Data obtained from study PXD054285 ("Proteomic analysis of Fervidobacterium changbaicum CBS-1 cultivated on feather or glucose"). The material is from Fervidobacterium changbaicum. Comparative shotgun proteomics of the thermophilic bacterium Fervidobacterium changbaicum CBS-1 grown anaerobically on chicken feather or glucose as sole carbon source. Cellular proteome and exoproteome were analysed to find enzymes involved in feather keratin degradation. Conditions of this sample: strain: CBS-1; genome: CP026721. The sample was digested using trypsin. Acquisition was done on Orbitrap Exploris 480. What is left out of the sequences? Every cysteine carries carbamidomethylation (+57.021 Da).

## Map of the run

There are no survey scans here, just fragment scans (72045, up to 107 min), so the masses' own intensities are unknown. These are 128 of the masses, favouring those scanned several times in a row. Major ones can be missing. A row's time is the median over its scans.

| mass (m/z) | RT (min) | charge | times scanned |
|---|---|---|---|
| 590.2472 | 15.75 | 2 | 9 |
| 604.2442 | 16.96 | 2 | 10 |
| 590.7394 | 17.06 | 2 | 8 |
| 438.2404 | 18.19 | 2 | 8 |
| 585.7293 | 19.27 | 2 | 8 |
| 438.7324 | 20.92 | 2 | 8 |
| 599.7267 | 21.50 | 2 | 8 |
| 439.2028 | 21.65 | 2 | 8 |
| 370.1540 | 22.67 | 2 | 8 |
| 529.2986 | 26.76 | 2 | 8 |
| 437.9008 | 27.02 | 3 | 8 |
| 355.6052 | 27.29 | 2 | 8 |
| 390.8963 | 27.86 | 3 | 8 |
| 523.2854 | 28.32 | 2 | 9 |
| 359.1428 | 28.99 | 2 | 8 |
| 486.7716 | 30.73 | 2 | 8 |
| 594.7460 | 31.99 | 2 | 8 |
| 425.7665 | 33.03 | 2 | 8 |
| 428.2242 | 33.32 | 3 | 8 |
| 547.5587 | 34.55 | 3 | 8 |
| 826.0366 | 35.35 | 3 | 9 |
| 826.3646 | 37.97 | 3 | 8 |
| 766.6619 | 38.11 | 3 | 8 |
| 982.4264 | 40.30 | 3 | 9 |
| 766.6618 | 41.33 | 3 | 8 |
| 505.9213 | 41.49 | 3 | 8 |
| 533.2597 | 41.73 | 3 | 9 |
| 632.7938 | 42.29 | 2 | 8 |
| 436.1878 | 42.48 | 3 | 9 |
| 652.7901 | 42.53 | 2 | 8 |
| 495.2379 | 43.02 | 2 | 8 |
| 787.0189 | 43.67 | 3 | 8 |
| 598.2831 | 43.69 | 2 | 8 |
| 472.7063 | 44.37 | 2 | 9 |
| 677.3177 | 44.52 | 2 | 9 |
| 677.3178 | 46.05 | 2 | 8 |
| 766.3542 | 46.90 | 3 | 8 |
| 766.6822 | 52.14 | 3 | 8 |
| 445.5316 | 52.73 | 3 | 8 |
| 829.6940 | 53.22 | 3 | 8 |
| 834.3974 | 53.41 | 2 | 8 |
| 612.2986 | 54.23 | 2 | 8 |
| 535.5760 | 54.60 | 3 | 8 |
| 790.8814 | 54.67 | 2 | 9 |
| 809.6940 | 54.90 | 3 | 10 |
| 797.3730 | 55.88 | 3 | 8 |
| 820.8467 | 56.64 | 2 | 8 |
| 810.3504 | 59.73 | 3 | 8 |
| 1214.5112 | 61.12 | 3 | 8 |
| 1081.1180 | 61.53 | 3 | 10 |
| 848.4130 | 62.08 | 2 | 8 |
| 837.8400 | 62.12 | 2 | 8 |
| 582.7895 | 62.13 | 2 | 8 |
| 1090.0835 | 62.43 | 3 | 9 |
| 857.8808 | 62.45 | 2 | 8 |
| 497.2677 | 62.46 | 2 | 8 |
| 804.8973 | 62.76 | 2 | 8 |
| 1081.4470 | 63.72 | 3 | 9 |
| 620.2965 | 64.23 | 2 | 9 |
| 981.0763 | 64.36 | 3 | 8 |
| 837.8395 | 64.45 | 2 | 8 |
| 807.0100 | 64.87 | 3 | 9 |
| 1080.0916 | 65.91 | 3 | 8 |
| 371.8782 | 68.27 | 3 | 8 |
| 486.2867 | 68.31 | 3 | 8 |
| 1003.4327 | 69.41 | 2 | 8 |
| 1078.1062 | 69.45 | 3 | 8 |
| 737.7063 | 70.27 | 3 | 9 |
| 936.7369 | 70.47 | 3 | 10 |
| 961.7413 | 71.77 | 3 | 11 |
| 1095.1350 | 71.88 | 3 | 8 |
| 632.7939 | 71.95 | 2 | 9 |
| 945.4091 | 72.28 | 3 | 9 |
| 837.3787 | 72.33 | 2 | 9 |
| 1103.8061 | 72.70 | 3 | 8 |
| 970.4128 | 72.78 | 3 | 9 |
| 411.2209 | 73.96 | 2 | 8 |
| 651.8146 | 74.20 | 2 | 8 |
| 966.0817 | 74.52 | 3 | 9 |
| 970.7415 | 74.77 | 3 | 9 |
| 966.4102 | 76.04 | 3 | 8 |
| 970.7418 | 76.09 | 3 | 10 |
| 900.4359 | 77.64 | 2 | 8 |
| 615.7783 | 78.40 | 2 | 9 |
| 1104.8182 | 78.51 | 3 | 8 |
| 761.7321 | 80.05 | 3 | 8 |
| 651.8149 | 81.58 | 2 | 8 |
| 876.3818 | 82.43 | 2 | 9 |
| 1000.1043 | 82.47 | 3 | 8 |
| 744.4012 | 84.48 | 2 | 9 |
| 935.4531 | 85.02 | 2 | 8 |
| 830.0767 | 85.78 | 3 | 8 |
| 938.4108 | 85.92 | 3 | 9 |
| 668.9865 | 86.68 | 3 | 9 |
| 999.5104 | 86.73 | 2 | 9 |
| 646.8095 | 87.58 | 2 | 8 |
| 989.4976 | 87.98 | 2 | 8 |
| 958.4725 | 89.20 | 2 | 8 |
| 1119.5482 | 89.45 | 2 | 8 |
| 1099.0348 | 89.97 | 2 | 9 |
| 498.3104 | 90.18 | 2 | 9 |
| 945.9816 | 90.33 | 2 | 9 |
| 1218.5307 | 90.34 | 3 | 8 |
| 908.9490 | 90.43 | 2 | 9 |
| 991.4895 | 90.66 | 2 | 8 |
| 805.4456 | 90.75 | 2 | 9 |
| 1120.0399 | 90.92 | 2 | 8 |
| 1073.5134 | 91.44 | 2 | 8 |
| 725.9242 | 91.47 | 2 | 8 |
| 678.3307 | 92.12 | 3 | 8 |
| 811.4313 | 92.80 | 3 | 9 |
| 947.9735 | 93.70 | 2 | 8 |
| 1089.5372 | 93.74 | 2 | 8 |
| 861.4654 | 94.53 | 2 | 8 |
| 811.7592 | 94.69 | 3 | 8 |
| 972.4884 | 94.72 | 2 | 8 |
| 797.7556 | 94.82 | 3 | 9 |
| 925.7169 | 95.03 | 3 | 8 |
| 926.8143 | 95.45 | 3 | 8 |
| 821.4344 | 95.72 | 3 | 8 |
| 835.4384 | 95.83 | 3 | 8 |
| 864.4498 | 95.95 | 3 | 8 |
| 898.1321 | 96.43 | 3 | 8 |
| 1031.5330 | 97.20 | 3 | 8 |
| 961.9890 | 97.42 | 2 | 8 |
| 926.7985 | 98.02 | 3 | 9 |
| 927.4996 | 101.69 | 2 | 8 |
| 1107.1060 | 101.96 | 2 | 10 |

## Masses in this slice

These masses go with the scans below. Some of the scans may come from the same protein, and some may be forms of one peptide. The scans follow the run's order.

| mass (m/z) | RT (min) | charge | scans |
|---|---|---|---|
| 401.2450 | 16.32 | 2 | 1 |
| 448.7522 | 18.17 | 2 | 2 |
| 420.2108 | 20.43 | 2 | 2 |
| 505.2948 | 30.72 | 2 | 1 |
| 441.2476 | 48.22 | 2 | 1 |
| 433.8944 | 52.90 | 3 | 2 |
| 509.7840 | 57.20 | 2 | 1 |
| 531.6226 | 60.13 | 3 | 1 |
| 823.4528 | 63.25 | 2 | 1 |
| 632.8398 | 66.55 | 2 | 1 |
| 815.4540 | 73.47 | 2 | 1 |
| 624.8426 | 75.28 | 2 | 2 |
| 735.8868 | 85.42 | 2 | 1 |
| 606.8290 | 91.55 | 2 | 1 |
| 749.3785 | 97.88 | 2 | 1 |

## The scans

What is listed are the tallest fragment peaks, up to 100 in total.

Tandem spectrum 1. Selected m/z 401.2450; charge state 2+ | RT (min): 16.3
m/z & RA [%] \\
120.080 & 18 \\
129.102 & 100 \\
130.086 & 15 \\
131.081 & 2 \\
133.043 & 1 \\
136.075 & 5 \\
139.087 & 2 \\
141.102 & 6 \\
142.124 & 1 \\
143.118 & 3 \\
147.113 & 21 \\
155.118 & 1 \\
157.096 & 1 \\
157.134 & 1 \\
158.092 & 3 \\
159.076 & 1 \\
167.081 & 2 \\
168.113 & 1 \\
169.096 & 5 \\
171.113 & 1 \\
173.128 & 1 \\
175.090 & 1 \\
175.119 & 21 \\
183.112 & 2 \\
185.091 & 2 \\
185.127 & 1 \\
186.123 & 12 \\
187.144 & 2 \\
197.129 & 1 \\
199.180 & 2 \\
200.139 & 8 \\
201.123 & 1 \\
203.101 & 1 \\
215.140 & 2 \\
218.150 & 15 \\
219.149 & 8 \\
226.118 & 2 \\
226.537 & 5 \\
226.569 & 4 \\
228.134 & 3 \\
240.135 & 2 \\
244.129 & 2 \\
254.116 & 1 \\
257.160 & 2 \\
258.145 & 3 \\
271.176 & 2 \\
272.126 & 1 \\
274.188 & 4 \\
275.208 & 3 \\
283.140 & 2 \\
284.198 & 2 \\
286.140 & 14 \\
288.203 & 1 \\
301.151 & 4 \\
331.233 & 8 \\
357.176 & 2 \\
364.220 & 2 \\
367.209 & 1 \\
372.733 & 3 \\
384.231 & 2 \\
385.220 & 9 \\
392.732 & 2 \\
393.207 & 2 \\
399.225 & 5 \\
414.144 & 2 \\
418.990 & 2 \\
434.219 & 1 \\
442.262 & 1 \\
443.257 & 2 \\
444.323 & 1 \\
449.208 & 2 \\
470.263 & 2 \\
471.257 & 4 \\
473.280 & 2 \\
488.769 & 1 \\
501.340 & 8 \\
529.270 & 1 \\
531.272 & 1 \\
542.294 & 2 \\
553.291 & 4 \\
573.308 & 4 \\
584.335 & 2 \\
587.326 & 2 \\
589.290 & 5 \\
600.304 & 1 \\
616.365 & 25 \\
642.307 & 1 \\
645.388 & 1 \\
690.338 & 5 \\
Annotation: 129.102 -> y1-H2O | 130.086 -> y1-NH3 | 147.113 -> y1 | 168.113 -> b2-H2O | 169.096 -> b2-NH3 | 186.123 -> b2 | 200.139 -> y2-H2O | 201.123 -> y2-NH3 | 218.150 -> y2 | 283.140 -> b3-H2O | 284.198 -> int. GIL | 286.140 -> int. DGI | 301.151 -> b3 | 331.233 -> y3 | 364.220 -> y7-NH3++ | 372.733 -> y7++ | 392.732 -> parent-NH3++ | 399.225 -> int. DGIL | 443.257 -> a5 | 471.257 -> b5 | 501.340 -> y5 | 584.335 -> b6 | 616.365 -> y6
Best hit: GKDGILAK, almost certain, 99%
Protein: ABC transporter substrate-binding protein (CBS1_02595, A0ABX5QQR4)

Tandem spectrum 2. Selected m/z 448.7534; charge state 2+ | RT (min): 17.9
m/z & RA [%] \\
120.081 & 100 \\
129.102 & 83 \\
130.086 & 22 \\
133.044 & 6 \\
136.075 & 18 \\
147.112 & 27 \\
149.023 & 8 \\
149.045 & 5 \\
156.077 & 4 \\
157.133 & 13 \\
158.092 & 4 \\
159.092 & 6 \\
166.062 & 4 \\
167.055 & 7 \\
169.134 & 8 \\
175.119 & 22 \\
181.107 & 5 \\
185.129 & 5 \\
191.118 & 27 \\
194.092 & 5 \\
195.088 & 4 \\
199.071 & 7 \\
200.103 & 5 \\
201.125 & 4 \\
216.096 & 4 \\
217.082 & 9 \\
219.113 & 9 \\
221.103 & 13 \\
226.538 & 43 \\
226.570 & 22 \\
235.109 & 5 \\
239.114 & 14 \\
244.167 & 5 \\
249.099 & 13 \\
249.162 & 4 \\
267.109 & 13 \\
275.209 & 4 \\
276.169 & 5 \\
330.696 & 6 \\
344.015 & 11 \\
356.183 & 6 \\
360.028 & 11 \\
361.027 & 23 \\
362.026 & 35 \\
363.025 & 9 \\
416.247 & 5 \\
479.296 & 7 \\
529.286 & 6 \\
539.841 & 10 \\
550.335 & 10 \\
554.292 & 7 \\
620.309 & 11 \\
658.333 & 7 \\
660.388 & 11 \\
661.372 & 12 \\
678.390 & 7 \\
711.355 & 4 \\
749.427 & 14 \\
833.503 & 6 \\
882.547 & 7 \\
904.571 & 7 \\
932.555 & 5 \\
Annotation: 120.081 -> imm(F) | 129.102 -> y1-H2O | 130.086 -> y1-NH3 | 147.112 -> y1 | 191.118 -> a2 | 219.113 -> b2 | 275.209 -> y2 | 479.296 -> y4 | 550.335 -> y5 | 661.372 -> y6-NH3 | 678.390 -> y6 | 749.427 -> y7
Best hit: FAQAGFKK, almost certain, 99%
Protein: ABC transporter substrate-binding protein (CBS1_02595, A0ABX5QQR4)

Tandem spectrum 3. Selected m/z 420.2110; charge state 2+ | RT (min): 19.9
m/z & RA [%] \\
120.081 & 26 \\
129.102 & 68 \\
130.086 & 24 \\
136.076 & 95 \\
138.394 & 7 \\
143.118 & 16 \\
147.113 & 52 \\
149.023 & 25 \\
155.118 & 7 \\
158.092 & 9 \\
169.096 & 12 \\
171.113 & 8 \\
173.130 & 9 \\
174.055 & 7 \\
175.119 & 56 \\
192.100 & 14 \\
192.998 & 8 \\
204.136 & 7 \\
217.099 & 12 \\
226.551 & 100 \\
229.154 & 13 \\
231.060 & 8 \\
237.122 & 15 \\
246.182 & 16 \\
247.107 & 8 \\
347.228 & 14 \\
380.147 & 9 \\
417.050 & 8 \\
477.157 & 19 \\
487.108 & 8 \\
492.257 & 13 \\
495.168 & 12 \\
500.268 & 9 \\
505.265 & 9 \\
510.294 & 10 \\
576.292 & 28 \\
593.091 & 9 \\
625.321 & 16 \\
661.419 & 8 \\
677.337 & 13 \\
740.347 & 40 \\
Annotation: 129.102 -> y1-H2O | 130.086 -> y1-NH3 | 136.076 -> imm(Y) | 147.113 -> y1 | 229.154 -> y2-NH3 | 246.182 -> y2 | 347.228 -> y3 | 380.147 -> int. DYT | 510.294 -> y4 | 625.321 -> y5 | 740.347 -> y6
Best hit: VDDYTVK, almost certain, 98%
Protein: ABC transporter substrate-binding protein (CBS1_02595, A0ABX5QQR4)

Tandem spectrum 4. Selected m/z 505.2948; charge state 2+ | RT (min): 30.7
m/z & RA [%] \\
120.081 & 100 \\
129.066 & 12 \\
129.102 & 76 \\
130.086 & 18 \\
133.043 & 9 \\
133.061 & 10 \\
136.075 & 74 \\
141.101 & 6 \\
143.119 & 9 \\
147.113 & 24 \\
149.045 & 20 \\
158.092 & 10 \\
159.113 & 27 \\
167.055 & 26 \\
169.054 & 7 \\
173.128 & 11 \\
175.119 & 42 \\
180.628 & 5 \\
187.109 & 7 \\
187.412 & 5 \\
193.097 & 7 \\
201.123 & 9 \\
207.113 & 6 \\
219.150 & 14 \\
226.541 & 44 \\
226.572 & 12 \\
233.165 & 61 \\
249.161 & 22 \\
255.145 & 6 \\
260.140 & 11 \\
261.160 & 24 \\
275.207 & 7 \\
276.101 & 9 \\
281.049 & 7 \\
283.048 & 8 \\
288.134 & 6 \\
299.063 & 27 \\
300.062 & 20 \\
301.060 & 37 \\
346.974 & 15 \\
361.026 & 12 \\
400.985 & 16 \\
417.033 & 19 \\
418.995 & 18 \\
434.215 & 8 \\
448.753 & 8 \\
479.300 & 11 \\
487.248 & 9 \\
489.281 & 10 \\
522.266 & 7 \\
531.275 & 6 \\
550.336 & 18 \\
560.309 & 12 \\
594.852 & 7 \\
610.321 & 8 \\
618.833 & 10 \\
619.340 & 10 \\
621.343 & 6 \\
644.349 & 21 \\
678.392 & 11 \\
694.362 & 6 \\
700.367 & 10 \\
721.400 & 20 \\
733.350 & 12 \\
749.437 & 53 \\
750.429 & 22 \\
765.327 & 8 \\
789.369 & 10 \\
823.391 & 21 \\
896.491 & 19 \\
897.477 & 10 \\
Relative to scan 2, the neutral mass is about 113.08 Da heavier. Recurring here: that scan's y1, y2, y4, y5, y6 and y7.
Annotation: 120.081 -> imm(F) | 129.102 -> y1-H2O | 130.086 -> y1-NH3 | 147.113 -> y1 | 233.165 -> a2 | 261.160 -> b2 | 275.207 -> y2 | 448.753 -> y8++ | 479.300 -> y4 | 550.336 -> y5 | 678.392 -> y6 | 749.437 -> y7 | 896.491 -> y8
Best hit: LFAQAGFKK, almost certain, 99%
Protein: ABC transporter substrate-binding protein (CBS1_02595, A0ABX5QQR4)

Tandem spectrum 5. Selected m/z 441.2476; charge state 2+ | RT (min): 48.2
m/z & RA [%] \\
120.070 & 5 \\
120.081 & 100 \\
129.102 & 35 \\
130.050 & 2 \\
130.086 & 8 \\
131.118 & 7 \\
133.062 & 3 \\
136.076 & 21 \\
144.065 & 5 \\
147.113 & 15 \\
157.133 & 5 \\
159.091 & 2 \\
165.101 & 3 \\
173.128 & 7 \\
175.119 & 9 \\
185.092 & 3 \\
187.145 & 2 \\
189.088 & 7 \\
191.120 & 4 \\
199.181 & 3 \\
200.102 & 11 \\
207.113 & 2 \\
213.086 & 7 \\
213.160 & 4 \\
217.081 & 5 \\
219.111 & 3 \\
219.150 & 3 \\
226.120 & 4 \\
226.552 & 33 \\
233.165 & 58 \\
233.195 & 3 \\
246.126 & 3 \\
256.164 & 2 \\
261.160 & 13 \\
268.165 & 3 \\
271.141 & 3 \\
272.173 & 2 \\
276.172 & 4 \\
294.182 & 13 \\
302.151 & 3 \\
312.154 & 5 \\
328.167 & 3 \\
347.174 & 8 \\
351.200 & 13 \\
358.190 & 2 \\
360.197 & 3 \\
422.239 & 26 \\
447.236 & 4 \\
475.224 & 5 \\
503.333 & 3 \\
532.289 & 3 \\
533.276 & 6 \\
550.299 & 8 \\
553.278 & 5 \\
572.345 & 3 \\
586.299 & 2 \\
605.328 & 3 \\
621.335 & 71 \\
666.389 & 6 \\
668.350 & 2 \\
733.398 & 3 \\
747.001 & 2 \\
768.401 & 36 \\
Against scan 4, this peptide measures about 128.09 Da lighter. Recurring here: that scan's b2 and y1. Moved by the same mass: scan 4's y4 to 351.200 (y3 here), y5 to 422.239 (y4 here), y6 to 550.299 (y5 here), y7 to 621.335 (y6 here), y8 to 768.401 (y7 here).
Annotation: 120.081 -> imm(F) | 129.102 -> y1-H2O | 130.086 -> y1-NH3 | 147.113 -> y1 | 191.120 -> int. FA-CO | 200.102 -> int. AQ | 219.111 -> int. FA | 233.165 -> a2 | 261.160 -> b2 | 271.141 -> int. AQA | 276.172 -> y2-H2O | 294.182 -> y2 | 347.174 -> int. FAQ | 351.200 -> y3 | 422.239 -> y4 | 533.276 -> y5-NH3 | 550.299 -> y5 | 621.335 -> y6 | 768.401 -> y7
Best hit: LFAQAGFK, almost certain, 99%
Protein: ABC transporter substrate-binding protein (CBS1_02595, A0ABX5QQR4)

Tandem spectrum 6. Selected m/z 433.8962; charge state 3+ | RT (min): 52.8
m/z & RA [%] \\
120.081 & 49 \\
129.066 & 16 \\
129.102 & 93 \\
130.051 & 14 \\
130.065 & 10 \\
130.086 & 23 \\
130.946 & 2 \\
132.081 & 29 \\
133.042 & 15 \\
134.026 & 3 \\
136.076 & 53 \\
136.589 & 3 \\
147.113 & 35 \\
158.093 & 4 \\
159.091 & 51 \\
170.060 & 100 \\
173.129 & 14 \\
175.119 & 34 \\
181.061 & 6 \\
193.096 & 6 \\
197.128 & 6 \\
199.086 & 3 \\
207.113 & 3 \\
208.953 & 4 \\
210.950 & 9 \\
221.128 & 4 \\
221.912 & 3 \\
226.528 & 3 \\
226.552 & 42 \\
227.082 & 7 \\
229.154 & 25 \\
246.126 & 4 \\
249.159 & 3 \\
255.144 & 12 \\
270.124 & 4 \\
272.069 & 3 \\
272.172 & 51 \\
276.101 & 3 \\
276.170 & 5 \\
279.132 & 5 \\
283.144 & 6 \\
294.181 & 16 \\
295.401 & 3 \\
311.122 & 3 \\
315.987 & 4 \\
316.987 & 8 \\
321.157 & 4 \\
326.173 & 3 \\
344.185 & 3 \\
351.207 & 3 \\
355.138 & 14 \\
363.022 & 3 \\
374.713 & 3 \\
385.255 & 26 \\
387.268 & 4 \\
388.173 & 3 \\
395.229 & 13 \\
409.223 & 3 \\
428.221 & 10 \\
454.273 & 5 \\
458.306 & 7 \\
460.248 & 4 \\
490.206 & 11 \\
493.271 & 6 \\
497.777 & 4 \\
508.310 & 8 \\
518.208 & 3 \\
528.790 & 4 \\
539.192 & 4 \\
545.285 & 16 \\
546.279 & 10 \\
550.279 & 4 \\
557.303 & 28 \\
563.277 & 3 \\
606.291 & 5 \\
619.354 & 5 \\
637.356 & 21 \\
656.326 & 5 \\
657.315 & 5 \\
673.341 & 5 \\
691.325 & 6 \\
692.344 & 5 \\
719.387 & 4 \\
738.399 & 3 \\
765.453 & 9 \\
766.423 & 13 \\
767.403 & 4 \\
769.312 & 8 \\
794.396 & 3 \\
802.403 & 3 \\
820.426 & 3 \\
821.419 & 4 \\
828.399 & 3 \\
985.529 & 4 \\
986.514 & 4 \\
Annotation: 120.081 -> imm(F) | 129.102 -> y1-H2O | 130.086 -> y1-NH3 | 136.076 -> imm(Y) | 147.113 -> y1 | 159.091 -> imm(W) | 276.170 -> y2-H2O | 294.181 -> y2 | 374.713 -> y6-NH3++ | 388.173 -> b7-NH3++ | 395.229 -> y3 | 428.221 -> parent-NH3+++ | 493.271 -> y8++ | 508.310 -> y4 | 528.790 -> y9++ | 557.303 -> y10++ | 637.356 -> y5 | 765.453 -> y6 | 985.529 -> y8
Best hit: WGAGYKEITFK, almost certain, 99%
Protein: ABC transporter substrate-binding protein (CBS1_02595, A0ABX5QQR4)

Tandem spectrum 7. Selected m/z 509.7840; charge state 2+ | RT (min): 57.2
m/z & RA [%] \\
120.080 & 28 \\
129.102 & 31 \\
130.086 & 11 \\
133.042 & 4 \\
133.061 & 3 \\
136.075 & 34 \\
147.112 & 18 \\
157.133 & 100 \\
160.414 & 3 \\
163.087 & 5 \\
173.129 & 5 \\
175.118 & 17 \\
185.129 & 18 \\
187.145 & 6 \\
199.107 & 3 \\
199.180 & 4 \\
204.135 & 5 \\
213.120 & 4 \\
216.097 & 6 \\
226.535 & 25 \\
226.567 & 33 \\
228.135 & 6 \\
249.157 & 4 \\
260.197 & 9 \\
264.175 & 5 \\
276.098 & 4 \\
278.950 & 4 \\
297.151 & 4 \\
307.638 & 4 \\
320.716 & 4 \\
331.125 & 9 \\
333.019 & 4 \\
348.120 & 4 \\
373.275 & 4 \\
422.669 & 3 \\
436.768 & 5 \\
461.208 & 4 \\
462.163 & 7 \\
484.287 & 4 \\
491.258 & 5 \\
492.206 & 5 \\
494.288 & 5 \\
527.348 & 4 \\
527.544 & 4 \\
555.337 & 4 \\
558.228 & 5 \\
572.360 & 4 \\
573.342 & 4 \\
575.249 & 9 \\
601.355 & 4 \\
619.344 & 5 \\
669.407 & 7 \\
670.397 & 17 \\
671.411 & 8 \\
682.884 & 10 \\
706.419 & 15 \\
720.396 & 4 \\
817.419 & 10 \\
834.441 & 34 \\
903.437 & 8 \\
Annotation: 129.102 -> y1-H2O | 130.086 -> y1-NH3 | 147.112 -> y1 | 157.133 -> a2 | 185.129 -> b2 | 260.197 -> y2 | 331.125 -> int. NTD | 348.120 -> int. TDM | 373.275 -> y3 | 461.208 -> int. TDML | 462.163 -> int. NTDM | 619.344 -> y5 | 720.396 -> y6 | 817.419 -> y7-NH3 | 834.441 -> y7
Best hit: AINTDMLIK, almost certain, 99%
Protein: ABC transporter substrate-binding protein (CBS1_02595, A0ABX5QQR4)

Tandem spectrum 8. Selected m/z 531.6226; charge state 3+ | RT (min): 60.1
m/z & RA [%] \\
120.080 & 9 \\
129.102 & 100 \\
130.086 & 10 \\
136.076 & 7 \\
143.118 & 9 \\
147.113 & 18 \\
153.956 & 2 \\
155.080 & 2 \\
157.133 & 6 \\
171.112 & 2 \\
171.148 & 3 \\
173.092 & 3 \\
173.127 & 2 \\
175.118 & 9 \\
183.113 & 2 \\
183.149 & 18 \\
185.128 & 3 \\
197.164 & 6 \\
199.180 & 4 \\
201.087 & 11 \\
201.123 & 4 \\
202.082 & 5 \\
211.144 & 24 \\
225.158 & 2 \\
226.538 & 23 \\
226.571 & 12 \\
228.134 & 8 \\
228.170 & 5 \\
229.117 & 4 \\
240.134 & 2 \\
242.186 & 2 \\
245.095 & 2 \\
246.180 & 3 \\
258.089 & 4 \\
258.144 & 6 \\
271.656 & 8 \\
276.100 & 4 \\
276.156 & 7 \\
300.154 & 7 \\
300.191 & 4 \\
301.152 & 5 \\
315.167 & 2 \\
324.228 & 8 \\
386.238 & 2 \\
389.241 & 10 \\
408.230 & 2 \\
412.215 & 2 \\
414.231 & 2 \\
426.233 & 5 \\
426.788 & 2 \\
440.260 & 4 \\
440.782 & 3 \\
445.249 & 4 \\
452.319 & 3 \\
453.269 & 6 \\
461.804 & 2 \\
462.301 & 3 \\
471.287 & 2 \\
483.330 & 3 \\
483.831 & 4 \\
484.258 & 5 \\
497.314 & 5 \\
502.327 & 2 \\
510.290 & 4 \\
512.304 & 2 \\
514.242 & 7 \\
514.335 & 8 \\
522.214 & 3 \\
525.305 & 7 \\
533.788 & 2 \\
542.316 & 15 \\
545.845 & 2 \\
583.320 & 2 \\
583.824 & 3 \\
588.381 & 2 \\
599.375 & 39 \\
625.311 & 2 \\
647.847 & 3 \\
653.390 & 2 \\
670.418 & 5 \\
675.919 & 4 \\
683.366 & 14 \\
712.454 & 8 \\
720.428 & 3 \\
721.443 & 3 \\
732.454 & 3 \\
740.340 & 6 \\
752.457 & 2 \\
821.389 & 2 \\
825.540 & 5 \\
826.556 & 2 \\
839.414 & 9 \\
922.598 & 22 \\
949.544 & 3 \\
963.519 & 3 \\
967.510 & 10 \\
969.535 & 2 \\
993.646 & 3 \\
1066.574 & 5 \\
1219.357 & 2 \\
Against scan 3, the neutral mass is about 753.44 Da heavier. The peaks in common include scan 3's y1, y2, y4, y5 and y6.
Annotation: 129.102 -> y1-H2O | 130.086 -> y1-NH3 | 136.076 -> imm(Y) | 147.113 -> y1 | 228.134 -> b3 | 228.170 -> y2-H2O | 246.180 -> y2 | 484.258 -> y8++ | 510.290 -> y4 | 533.788 -> y9++ | 583.320 -> y10++ | 583.824 -> y10++ isotope | 625.311 -> y5 | 647.847 -> y11++ | 683.366 -> y12++ | 740.340 -> y6 | 839.414 -> y7 | 967.510 -> y8 | 1066.574 -> y9
Best hit: GGLAEVVKVDDYTVK, almost certain, 99%
Protein: ABC transporter substrate-binding protein (CBS1_02595, A0ABX5QQR4)

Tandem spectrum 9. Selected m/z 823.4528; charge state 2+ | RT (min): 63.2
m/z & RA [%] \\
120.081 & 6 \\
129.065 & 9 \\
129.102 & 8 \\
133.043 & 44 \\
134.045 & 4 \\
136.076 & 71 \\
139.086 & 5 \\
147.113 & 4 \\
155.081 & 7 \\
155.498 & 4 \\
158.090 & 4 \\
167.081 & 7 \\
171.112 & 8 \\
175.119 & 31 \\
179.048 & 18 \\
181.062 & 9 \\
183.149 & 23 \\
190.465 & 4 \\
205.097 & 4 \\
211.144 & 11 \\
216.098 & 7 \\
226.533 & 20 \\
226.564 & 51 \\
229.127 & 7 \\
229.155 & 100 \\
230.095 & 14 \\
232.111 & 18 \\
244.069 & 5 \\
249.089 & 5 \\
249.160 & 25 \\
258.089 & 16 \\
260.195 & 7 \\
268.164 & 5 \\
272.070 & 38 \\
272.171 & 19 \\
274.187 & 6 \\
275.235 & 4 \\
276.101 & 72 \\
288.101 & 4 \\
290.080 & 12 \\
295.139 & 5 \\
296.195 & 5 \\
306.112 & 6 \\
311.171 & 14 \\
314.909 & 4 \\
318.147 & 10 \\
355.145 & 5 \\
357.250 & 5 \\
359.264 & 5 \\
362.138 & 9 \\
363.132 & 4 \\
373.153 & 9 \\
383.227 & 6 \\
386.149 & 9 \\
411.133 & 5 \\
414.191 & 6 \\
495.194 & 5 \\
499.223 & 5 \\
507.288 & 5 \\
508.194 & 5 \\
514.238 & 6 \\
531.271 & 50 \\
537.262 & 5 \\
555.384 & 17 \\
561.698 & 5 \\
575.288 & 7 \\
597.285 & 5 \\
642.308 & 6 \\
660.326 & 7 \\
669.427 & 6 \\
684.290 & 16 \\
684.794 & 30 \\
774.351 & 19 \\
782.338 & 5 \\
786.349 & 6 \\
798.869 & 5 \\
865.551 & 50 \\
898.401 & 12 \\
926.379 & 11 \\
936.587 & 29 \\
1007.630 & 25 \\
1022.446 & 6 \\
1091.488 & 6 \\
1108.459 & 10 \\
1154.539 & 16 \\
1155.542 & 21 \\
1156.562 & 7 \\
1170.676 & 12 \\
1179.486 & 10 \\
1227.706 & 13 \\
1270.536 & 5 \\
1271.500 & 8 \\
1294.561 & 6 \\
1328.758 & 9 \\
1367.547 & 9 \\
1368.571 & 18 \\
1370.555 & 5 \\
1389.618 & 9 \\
Annotation: 129.102 -> y1-H2O | 136.076 -> imm(Y) | 147.113 -> y1 | 171.112 -> b2 | 260.195 -> y2 | 318.147 -> b3 | 359.264 -> y3 | 555.384 -> y5 | 669.427 -> y6 | 865.551 -> y8 | 936.587 -> y9 | 1007.630 -> y10 | 1170.676 -> y11 | 1227.706 -> y12 | 1328.758 -> y13
Best hit: IGM[+15.9949]TGYAAPVNPVVIK, almost certain, 99%
Protein: ABC transporter substrate-binding protein (CBS1_02595, A0ABX5QQR4)

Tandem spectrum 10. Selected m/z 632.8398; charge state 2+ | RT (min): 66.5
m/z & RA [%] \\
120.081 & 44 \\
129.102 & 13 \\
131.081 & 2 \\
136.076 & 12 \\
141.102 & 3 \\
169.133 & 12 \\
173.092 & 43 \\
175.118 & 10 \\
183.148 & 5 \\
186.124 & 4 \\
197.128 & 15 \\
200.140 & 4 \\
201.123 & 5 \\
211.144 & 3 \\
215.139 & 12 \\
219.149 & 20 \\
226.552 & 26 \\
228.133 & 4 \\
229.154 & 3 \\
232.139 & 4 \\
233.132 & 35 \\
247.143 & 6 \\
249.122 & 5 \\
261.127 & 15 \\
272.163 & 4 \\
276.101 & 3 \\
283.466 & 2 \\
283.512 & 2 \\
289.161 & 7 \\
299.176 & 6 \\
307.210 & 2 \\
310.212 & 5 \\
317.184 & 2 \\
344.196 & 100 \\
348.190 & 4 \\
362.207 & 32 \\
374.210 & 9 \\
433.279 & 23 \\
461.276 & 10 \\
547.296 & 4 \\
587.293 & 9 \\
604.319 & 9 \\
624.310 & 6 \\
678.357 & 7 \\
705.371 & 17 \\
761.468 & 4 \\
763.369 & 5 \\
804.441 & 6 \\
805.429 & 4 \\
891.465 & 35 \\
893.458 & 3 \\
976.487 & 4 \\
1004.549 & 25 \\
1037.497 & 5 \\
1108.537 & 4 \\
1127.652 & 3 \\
Annotation: 120.081 -> imm(F) | 175.118 -> y1 | 197.128 -> b2-CH4SO | 233.132 -> a2 | 261.127 -> b2 | 310.212 -> b3-CH4SO | 374.210 -> b3 | 547.296 -> y4 | 587.293 -> y5-NH3 | 604.319 -> y5 | 705.371 -> y6 | 804.441 -> y7 | 891.465 -> y8 | 1004.549 -> y9
Best hit: M[+15.9949]IISVTGPFQR, almost certain, 99%
Protein: ABC transporter substrate-binding protein (CBS1_02595, A0ABX5QQR4)

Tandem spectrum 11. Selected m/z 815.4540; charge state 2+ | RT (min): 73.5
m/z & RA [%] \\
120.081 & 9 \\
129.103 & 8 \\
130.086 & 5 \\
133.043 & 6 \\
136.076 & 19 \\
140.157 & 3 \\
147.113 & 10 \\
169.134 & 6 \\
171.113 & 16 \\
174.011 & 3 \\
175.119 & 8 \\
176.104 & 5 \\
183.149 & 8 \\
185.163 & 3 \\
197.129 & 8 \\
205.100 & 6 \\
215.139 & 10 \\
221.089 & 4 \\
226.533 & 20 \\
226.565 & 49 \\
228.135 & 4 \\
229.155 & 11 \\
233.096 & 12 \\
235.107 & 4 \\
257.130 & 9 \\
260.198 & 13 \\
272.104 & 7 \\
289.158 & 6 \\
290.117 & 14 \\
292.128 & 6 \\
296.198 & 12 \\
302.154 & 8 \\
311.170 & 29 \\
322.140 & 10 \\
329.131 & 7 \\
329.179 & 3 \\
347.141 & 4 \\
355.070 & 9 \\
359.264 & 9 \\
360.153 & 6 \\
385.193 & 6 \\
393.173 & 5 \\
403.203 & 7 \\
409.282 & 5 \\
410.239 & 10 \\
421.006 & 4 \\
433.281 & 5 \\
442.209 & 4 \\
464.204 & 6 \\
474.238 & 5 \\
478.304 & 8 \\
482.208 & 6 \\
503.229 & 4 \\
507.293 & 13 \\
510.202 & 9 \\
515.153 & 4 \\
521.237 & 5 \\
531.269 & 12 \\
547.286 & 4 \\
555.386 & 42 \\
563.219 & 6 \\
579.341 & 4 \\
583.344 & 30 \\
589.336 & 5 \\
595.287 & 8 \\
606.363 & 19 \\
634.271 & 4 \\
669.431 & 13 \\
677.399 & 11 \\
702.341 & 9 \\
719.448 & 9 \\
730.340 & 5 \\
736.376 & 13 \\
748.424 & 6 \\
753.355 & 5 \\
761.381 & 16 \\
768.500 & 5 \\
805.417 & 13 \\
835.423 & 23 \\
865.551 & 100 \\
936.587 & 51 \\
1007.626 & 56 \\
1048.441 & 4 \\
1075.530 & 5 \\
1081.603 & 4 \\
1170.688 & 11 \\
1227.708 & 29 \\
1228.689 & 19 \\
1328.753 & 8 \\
Relative to scan 9, this peptide measures about 16.00 Da lighter. The peaks in common include scan 9's y5, y6, y8, y9, y10, y11, y12 and y13. Moved by the same mass: that scan's b3 to 302.154.
Annotation: 129.103 -> y1-H2O | 130.086 -> y1-NH3 | 136.076 -> imm(Y) | 147.113 -> y1 | 169.134 -> int. PV-CO | 171.113 -> b2 | 197.129 -> int. PV | 205.100 -> int. MT-CO | 233.096 -> int. MT | 235.107 -> int. YA | 260.198 -> y2 | 290.117 -> int. GMT | 292.128 -> int. GYA | 296.198 -> int. PVV | 302.154 -> b3 | 311.170 -> int. PVN | 322.140 -> int. TGY | 347.141 -> int. GMTG | 359.264 -> y3 | 385.193 -> b4-H2O | 403.203 -> b4 | 409.282 -> int. PVVI | 410.239 -> int. VNPV | 433.281 -> y8++ | 442.209 -> b5-H2O | 507.293 -> int. PVNPV | 555.386 -> y5 | 606.363 -> int. PVNPVV | 669.431 -> y6 | 768.500 -> y7 | 865.551 -> y8 | 936.587 -> y9 | 1007.626 -> y10 | 1075.530 -> b11 | 1170.688 -> y11 | 1227.708 -> y12 | 1328.753 -> y13
Best hit: IGMTGYAAPVNPVVIK, almost certain, 99%
Protein: ABC transporter substrate-binding protein (CBS1_02595, A0ABX5QQR4)

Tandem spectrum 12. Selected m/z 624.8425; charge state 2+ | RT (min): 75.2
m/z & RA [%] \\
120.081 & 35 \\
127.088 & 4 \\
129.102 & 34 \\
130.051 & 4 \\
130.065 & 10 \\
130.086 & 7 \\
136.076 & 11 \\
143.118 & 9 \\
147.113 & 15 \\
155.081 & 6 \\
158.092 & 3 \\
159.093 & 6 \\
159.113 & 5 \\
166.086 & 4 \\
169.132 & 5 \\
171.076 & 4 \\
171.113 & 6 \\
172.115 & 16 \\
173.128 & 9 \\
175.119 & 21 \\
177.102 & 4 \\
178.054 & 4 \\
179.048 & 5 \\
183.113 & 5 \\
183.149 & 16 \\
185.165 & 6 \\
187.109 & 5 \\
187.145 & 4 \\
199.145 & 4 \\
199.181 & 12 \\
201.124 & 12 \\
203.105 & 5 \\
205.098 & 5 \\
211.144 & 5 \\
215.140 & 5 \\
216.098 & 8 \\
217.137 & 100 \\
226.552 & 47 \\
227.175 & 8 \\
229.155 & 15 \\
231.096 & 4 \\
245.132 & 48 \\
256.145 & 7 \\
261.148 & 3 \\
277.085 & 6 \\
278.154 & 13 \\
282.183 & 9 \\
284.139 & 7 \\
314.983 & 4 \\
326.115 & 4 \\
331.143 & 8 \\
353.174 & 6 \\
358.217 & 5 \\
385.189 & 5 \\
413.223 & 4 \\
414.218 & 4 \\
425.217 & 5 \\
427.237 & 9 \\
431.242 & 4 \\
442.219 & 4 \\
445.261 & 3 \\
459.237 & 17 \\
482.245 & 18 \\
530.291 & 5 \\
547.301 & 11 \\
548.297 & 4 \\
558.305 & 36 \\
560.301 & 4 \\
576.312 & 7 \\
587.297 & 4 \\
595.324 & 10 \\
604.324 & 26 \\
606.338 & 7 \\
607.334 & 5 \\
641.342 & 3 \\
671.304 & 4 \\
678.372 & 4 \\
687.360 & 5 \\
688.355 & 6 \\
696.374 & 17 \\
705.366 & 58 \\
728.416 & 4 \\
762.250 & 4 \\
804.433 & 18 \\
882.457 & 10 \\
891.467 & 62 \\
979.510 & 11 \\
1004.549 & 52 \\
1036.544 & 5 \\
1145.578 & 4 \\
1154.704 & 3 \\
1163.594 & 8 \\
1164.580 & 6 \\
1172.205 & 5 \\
Against scan 10, this peptide measures about 15.99 Da lighter. The peaks in common include that scan's y1, y4, y5, y6, y7, y8 and y9. Moved by the same mass: scan 10's b2 to 245.132, b3 to 358.217.
Annotation: 120.081 -> imm(F) | 127.088 -> int. GP-CO | 155.081 -> int. GP | 158.092 -> y1-NH3 | 159.113 -> int. SV-CO | 173.128 -> int. IS-CO | 175.119 -> y1 | 183.113 -> int. IS-H2O | 187.109 -> int. SV | 199.181 -> int. II-CO | 201.124 -> int. IS | 217.137 -> a2 | 227.175 -> int. II | 245.132 -> b2 | 358.217 -> b3 | 427.237 -> b4-H2O | 547.301 -> y4 | 587.297 -> y5-NH3 | 604.324 -> y5 | 687.360 -> y6-H2O | 705.366 -> y6 | 804.433 -> y7 | 891.467 -> y8 | 1004.549 -> y9
Best hit: MIISVTGPFQR, almost certain, 99%
Protein: ABC transporter substrate-binding protein (CBS1_02595, A0ABX5QQR4)

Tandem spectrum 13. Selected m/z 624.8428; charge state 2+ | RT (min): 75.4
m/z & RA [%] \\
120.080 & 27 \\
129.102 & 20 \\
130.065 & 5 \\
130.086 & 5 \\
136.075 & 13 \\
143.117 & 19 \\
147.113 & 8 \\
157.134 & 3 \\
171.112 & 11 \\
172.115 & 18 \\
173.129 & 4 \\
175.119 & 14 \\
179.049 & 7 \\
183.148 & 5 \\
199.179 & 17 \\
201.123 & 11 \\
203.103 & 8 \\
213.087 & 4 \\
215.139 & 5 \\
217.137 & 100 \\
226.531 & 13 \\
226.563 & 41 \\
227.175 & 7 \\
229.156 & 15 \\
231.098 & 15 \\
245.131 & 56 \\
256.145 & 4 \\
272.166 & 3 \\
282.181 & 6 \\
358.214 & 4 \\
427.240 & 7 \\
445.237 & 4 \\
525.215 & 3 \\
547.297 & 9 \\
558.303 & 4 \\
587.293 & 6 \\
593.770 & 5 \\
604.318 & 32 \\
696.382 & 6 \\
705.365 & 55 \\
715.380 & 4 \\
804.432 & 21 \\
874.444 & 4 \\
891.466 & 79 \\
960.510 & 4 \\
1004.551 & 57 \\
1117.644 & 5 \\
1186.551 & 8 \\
Same precursor as scan 12 and at about the same time. The peaks in common include that scan's b3, y1, y4, y5, y6, y7, y8 and y9.
Annotation: 120.080 -> imm(F) | 173.129 -> int. IS-CO | 175.119 -> y1 | 199.179 -> int. II-CO | 201.123 -> int. IS | 217.137 -> a2 | 227.175 -> int. II | 245.131 -> b2 | 358.214 -> b3 | 427.240 -> b4-H2O | 547.297 -> y4 | 587.293 -> y5-NH3 | 604.318 -> y5 | 705.365 -> y6 | 804.432 -> y7 | 874.444 -> y8-NH3 | 891.466 -> y8 | 1004.551 -> y9
Best hit: MIISVTGPFQR, almost certain, 99%
Protein: ABC transporter substrate-binding protein (CBS1_02595, A0ABX5QQR4)

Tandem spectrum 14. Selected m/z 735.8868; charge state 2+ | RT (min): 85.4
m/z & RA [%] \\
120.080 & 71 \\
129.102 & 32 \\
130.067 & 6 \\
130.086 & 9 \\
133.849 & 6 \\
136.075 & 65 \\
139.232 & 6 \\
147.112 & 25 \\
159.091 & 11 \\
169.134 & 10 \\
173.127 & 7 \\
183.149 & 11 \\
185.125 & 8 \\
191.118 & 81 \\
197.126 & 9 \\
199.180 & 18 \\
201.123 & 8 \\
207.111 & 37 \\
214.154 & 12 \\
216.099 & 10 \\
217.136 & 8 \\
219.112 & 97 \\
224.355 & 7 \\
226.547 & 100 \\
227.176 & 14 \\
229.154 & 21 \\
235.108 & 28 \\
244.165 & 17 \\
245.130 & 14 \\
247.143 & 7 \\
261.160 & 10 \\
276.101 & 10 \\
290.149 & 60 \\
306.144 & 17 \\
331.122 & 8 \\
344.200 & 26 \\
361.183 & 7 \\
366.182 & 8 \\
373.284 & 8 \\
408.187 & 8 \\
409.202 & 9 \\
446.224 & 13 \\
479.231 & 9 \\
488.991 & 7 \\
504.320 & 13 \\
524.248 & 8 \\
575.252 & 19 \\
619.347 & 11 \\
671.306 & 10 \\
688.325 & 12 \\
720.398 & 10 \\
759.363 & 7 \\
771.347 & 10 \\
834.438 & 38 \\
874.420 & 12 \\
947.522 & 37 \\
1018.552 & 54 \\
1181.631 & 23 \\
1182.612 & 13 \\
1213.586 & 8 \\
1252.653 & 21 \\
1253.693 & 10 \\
Against scan 7, the neutral mass is about 452.21 Da heavier. The peaks in common include that scan's y1, y3, y5, y6 and y7.
Annotation: 120.080 -> imm(F) | 129.102 -> y1-H2O | 130.086 -> y1-NH3 | 136.075 -> imm(Y) | 147.112 -> y1 | 191.118 -> a2 | 199.180 -> int. LI-CO | 207.111 -> int. AY-CO | 216.099 -> int. NT | 217.136 -> int. ML-CO | 219.112 -> b2 | 227.176 -> int. LI | 235.108 -> int. AY | 245.130 -> int. ML | 290.149 -> b3 | 306.144 -> int. AYA | 331.122 -> int. NTD | 373.284 -> y3 | 504.320 -> y4 | 524.248 -> b5 | 619.347 -> y5 | 720.398 -> y6 | 834.438 -> y7 | 947.522 -> y8 | 1018.552 -> y9 | 1181.631 -> y10 | 1252.653 -> y11
Best hit: AFAYAINTDMLIK, almost certain, 99%
Protein: ABC transporter substrate-binding protein (CBS1_02595, A0ABX5QQR4)

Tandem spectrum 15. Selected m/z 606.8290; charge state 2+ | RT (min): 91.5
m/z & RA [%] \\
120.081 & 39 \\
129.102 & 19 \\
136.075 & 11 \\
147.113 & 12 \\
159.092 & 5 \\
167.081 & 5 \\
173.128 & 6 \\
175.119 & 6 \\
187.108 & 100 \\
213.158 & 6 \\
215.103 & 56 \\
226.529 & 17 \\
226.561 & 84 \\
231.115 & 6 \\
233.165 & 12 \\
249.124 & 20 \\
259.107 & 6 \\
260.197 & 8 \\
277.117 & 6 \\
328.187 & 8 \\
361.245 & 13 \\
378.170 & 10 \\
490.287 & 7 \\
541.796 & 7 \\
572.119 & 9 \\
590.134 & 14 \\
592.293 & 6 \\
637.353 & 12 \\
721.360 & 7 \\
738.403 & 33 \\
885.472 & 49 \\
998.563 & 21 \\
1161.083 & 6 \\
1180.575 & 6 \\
Annotation: 120.081 -> imm(F) | 129.102 -> y1-H2O | 147.113 -> y1 | 187.108 -> a2 | 213.158 -> int. VI | 215.103 -> b2 | 231.115 -> int. FT-H2O | 249.124 -> int. FT | 259.107 -> int. FE-H2O | 260.197 -> y2 | 277.117 -> int. FE | 328.187 -> b3 | 361.245 -> y3 | 490.287 -> y4 | 637.353 -> y5 | 738.403 -> y6 | 885.472 -> y7 | 998.563 -> y8
Best hit: DVIFTFETLK, almost certain, 99%
Protein: ABC transporter substrate-binding protein (CBS1_02595, A0ABX5QQR4)

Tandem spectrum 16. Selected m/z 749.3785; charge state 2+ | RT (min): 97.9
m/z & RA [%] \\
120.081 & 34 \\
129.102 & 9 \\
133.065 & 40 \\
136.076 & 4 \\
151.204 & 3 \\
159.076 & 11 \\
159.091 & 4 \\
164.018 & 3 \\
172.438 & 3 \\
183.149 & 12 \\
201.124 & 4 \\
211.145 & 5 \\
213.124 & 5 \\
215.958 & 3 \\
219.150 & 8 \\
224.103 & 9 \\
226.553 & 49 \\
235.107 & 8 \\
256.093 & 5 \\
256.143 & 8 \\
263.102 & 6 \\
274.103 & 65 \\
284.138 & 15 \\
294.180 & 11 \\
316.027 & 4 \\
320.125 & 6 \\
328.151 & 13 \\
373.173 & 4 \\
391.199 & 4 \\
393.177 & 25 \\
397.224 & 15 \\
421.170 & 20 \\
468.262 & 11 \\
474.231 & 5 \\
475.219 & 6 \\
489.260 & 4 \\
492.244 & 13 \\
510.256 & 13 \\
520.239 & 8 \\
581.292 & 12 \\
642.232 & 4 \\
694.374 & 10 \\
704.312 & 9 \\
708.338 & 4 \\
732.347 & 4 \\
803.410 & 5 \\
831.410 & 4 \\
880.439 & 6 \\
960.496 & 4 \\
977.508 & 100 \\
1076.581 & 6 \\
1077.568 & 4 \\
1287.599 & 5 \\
Annotation: 120.081 -> imm(F) | 129.102 -> y1-H2O | 159.076 -> b2 | 159.091 -> imm(W) | 235.107 -> int. DF-CO | 256.093 -> b3-H2O | 256.143 -> int. PW-CO | 263.102 -> int. DF | 274.103 -> b3 | 284.138 -> int. PW | 294.180 -> y2 | 320.125 -> int. GDF | 393.177 -> a4 | 397.224 -> int. PWL | 421.170 -> b4 | 468.262 -> int. PWLA | 489.260 -> y8++ | 492.244 -> y4-H2O | 510.256 -> y4 | 520.239 -> b5 | 581.292 -> y5 | 694.374 -> y6 | 977.508 -> y8 | 1076.581 -> y9
Best hit: TGDFVPWLASEFK via the M+1 peak, almost certain, 99%
Protein: ABC transporter substrate-binding protein (CBS1_02595, A0ABX5QQR4)

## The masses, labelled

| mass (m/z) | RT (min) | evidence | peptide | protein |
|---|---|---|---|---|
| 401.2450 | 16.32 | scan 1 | GKDGILAK | ABC transporter substrate-binding protein (A0ABX5QQR4) |
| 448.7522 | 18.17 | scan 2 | FAQAGFKK | ABC transporter substrate-binding protein (A0ABX5QQR4) |
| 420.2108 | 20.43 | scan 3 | VDDYTVK | ABC transporter substrate-binding protein (A0ABX5QQR4) |
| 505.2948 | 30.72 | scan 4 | LFAQAGFKK | ABC transporter substrate-binding protein (A0ABX5QQR4) |
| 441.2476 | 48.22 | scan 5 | LFAQAGFK | ABC transporter substrate-binding protein (A0ABX5QQR4) |
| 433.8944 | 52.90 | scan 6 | WGAGYKEITFK | ABC transporter substrate-binding protein (A0ABX5QQR4) |
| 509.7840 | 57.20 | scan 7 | AINTDMLIK | ABC transporter substrate-binding protein (A0ABX5QQR4) |
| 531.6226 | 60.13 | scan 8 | GGLAEVVKVDDYTVK | ABC transporter substrate-binding protein (A0ABX5QQR4) |
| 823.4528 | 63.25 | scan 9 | IGM[+15.9949]TGYAAPVNPVVIK | ABC transporter substrate-binding protein (A0ABX5QQR4) |
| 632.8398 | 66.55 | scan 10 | M[+15.9949]IISVTGPFQR | ABC transporter substrate-binding protein (A0ABX5QQR4) |
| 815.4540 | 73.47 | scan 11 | IGMTGYAAPVNPVVIK | ABC transporter substrate-binding protein (A0ABX5QQR4) |
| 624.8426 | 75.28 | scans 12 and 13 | MIISVTGPFQR | ABC transporter substrate-binding protein (A0ABX5QQR4) |
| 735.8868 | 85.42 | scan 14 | AFAYAINTDMLIK | ABC transporter substrate-binding protein (A0ABX5QQR4) |
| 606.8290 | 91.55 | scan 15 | DVIFTFETLK | ABC transporter substrate-binding protein (A0ABX5QQR4) |
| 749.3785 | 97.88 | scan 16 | TGDFVPWLASEFK via the M+1 peak | ABC transporter substrate-binding protein (A0ABX5QQR4) |

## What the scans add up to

- Scans 1, 2, 3, 4, 5, 6, 7, 8, 9, 10, 11, 12, 13, 14, 15 and 16: 13 peptides of ABC transporter substrate-binding protein (CBS1_02595, A0ABX5QQR4). These scans cover residues 25-35, 64-87, 104-113, 126-140, 283-311 and 337-353 of its 529 residues.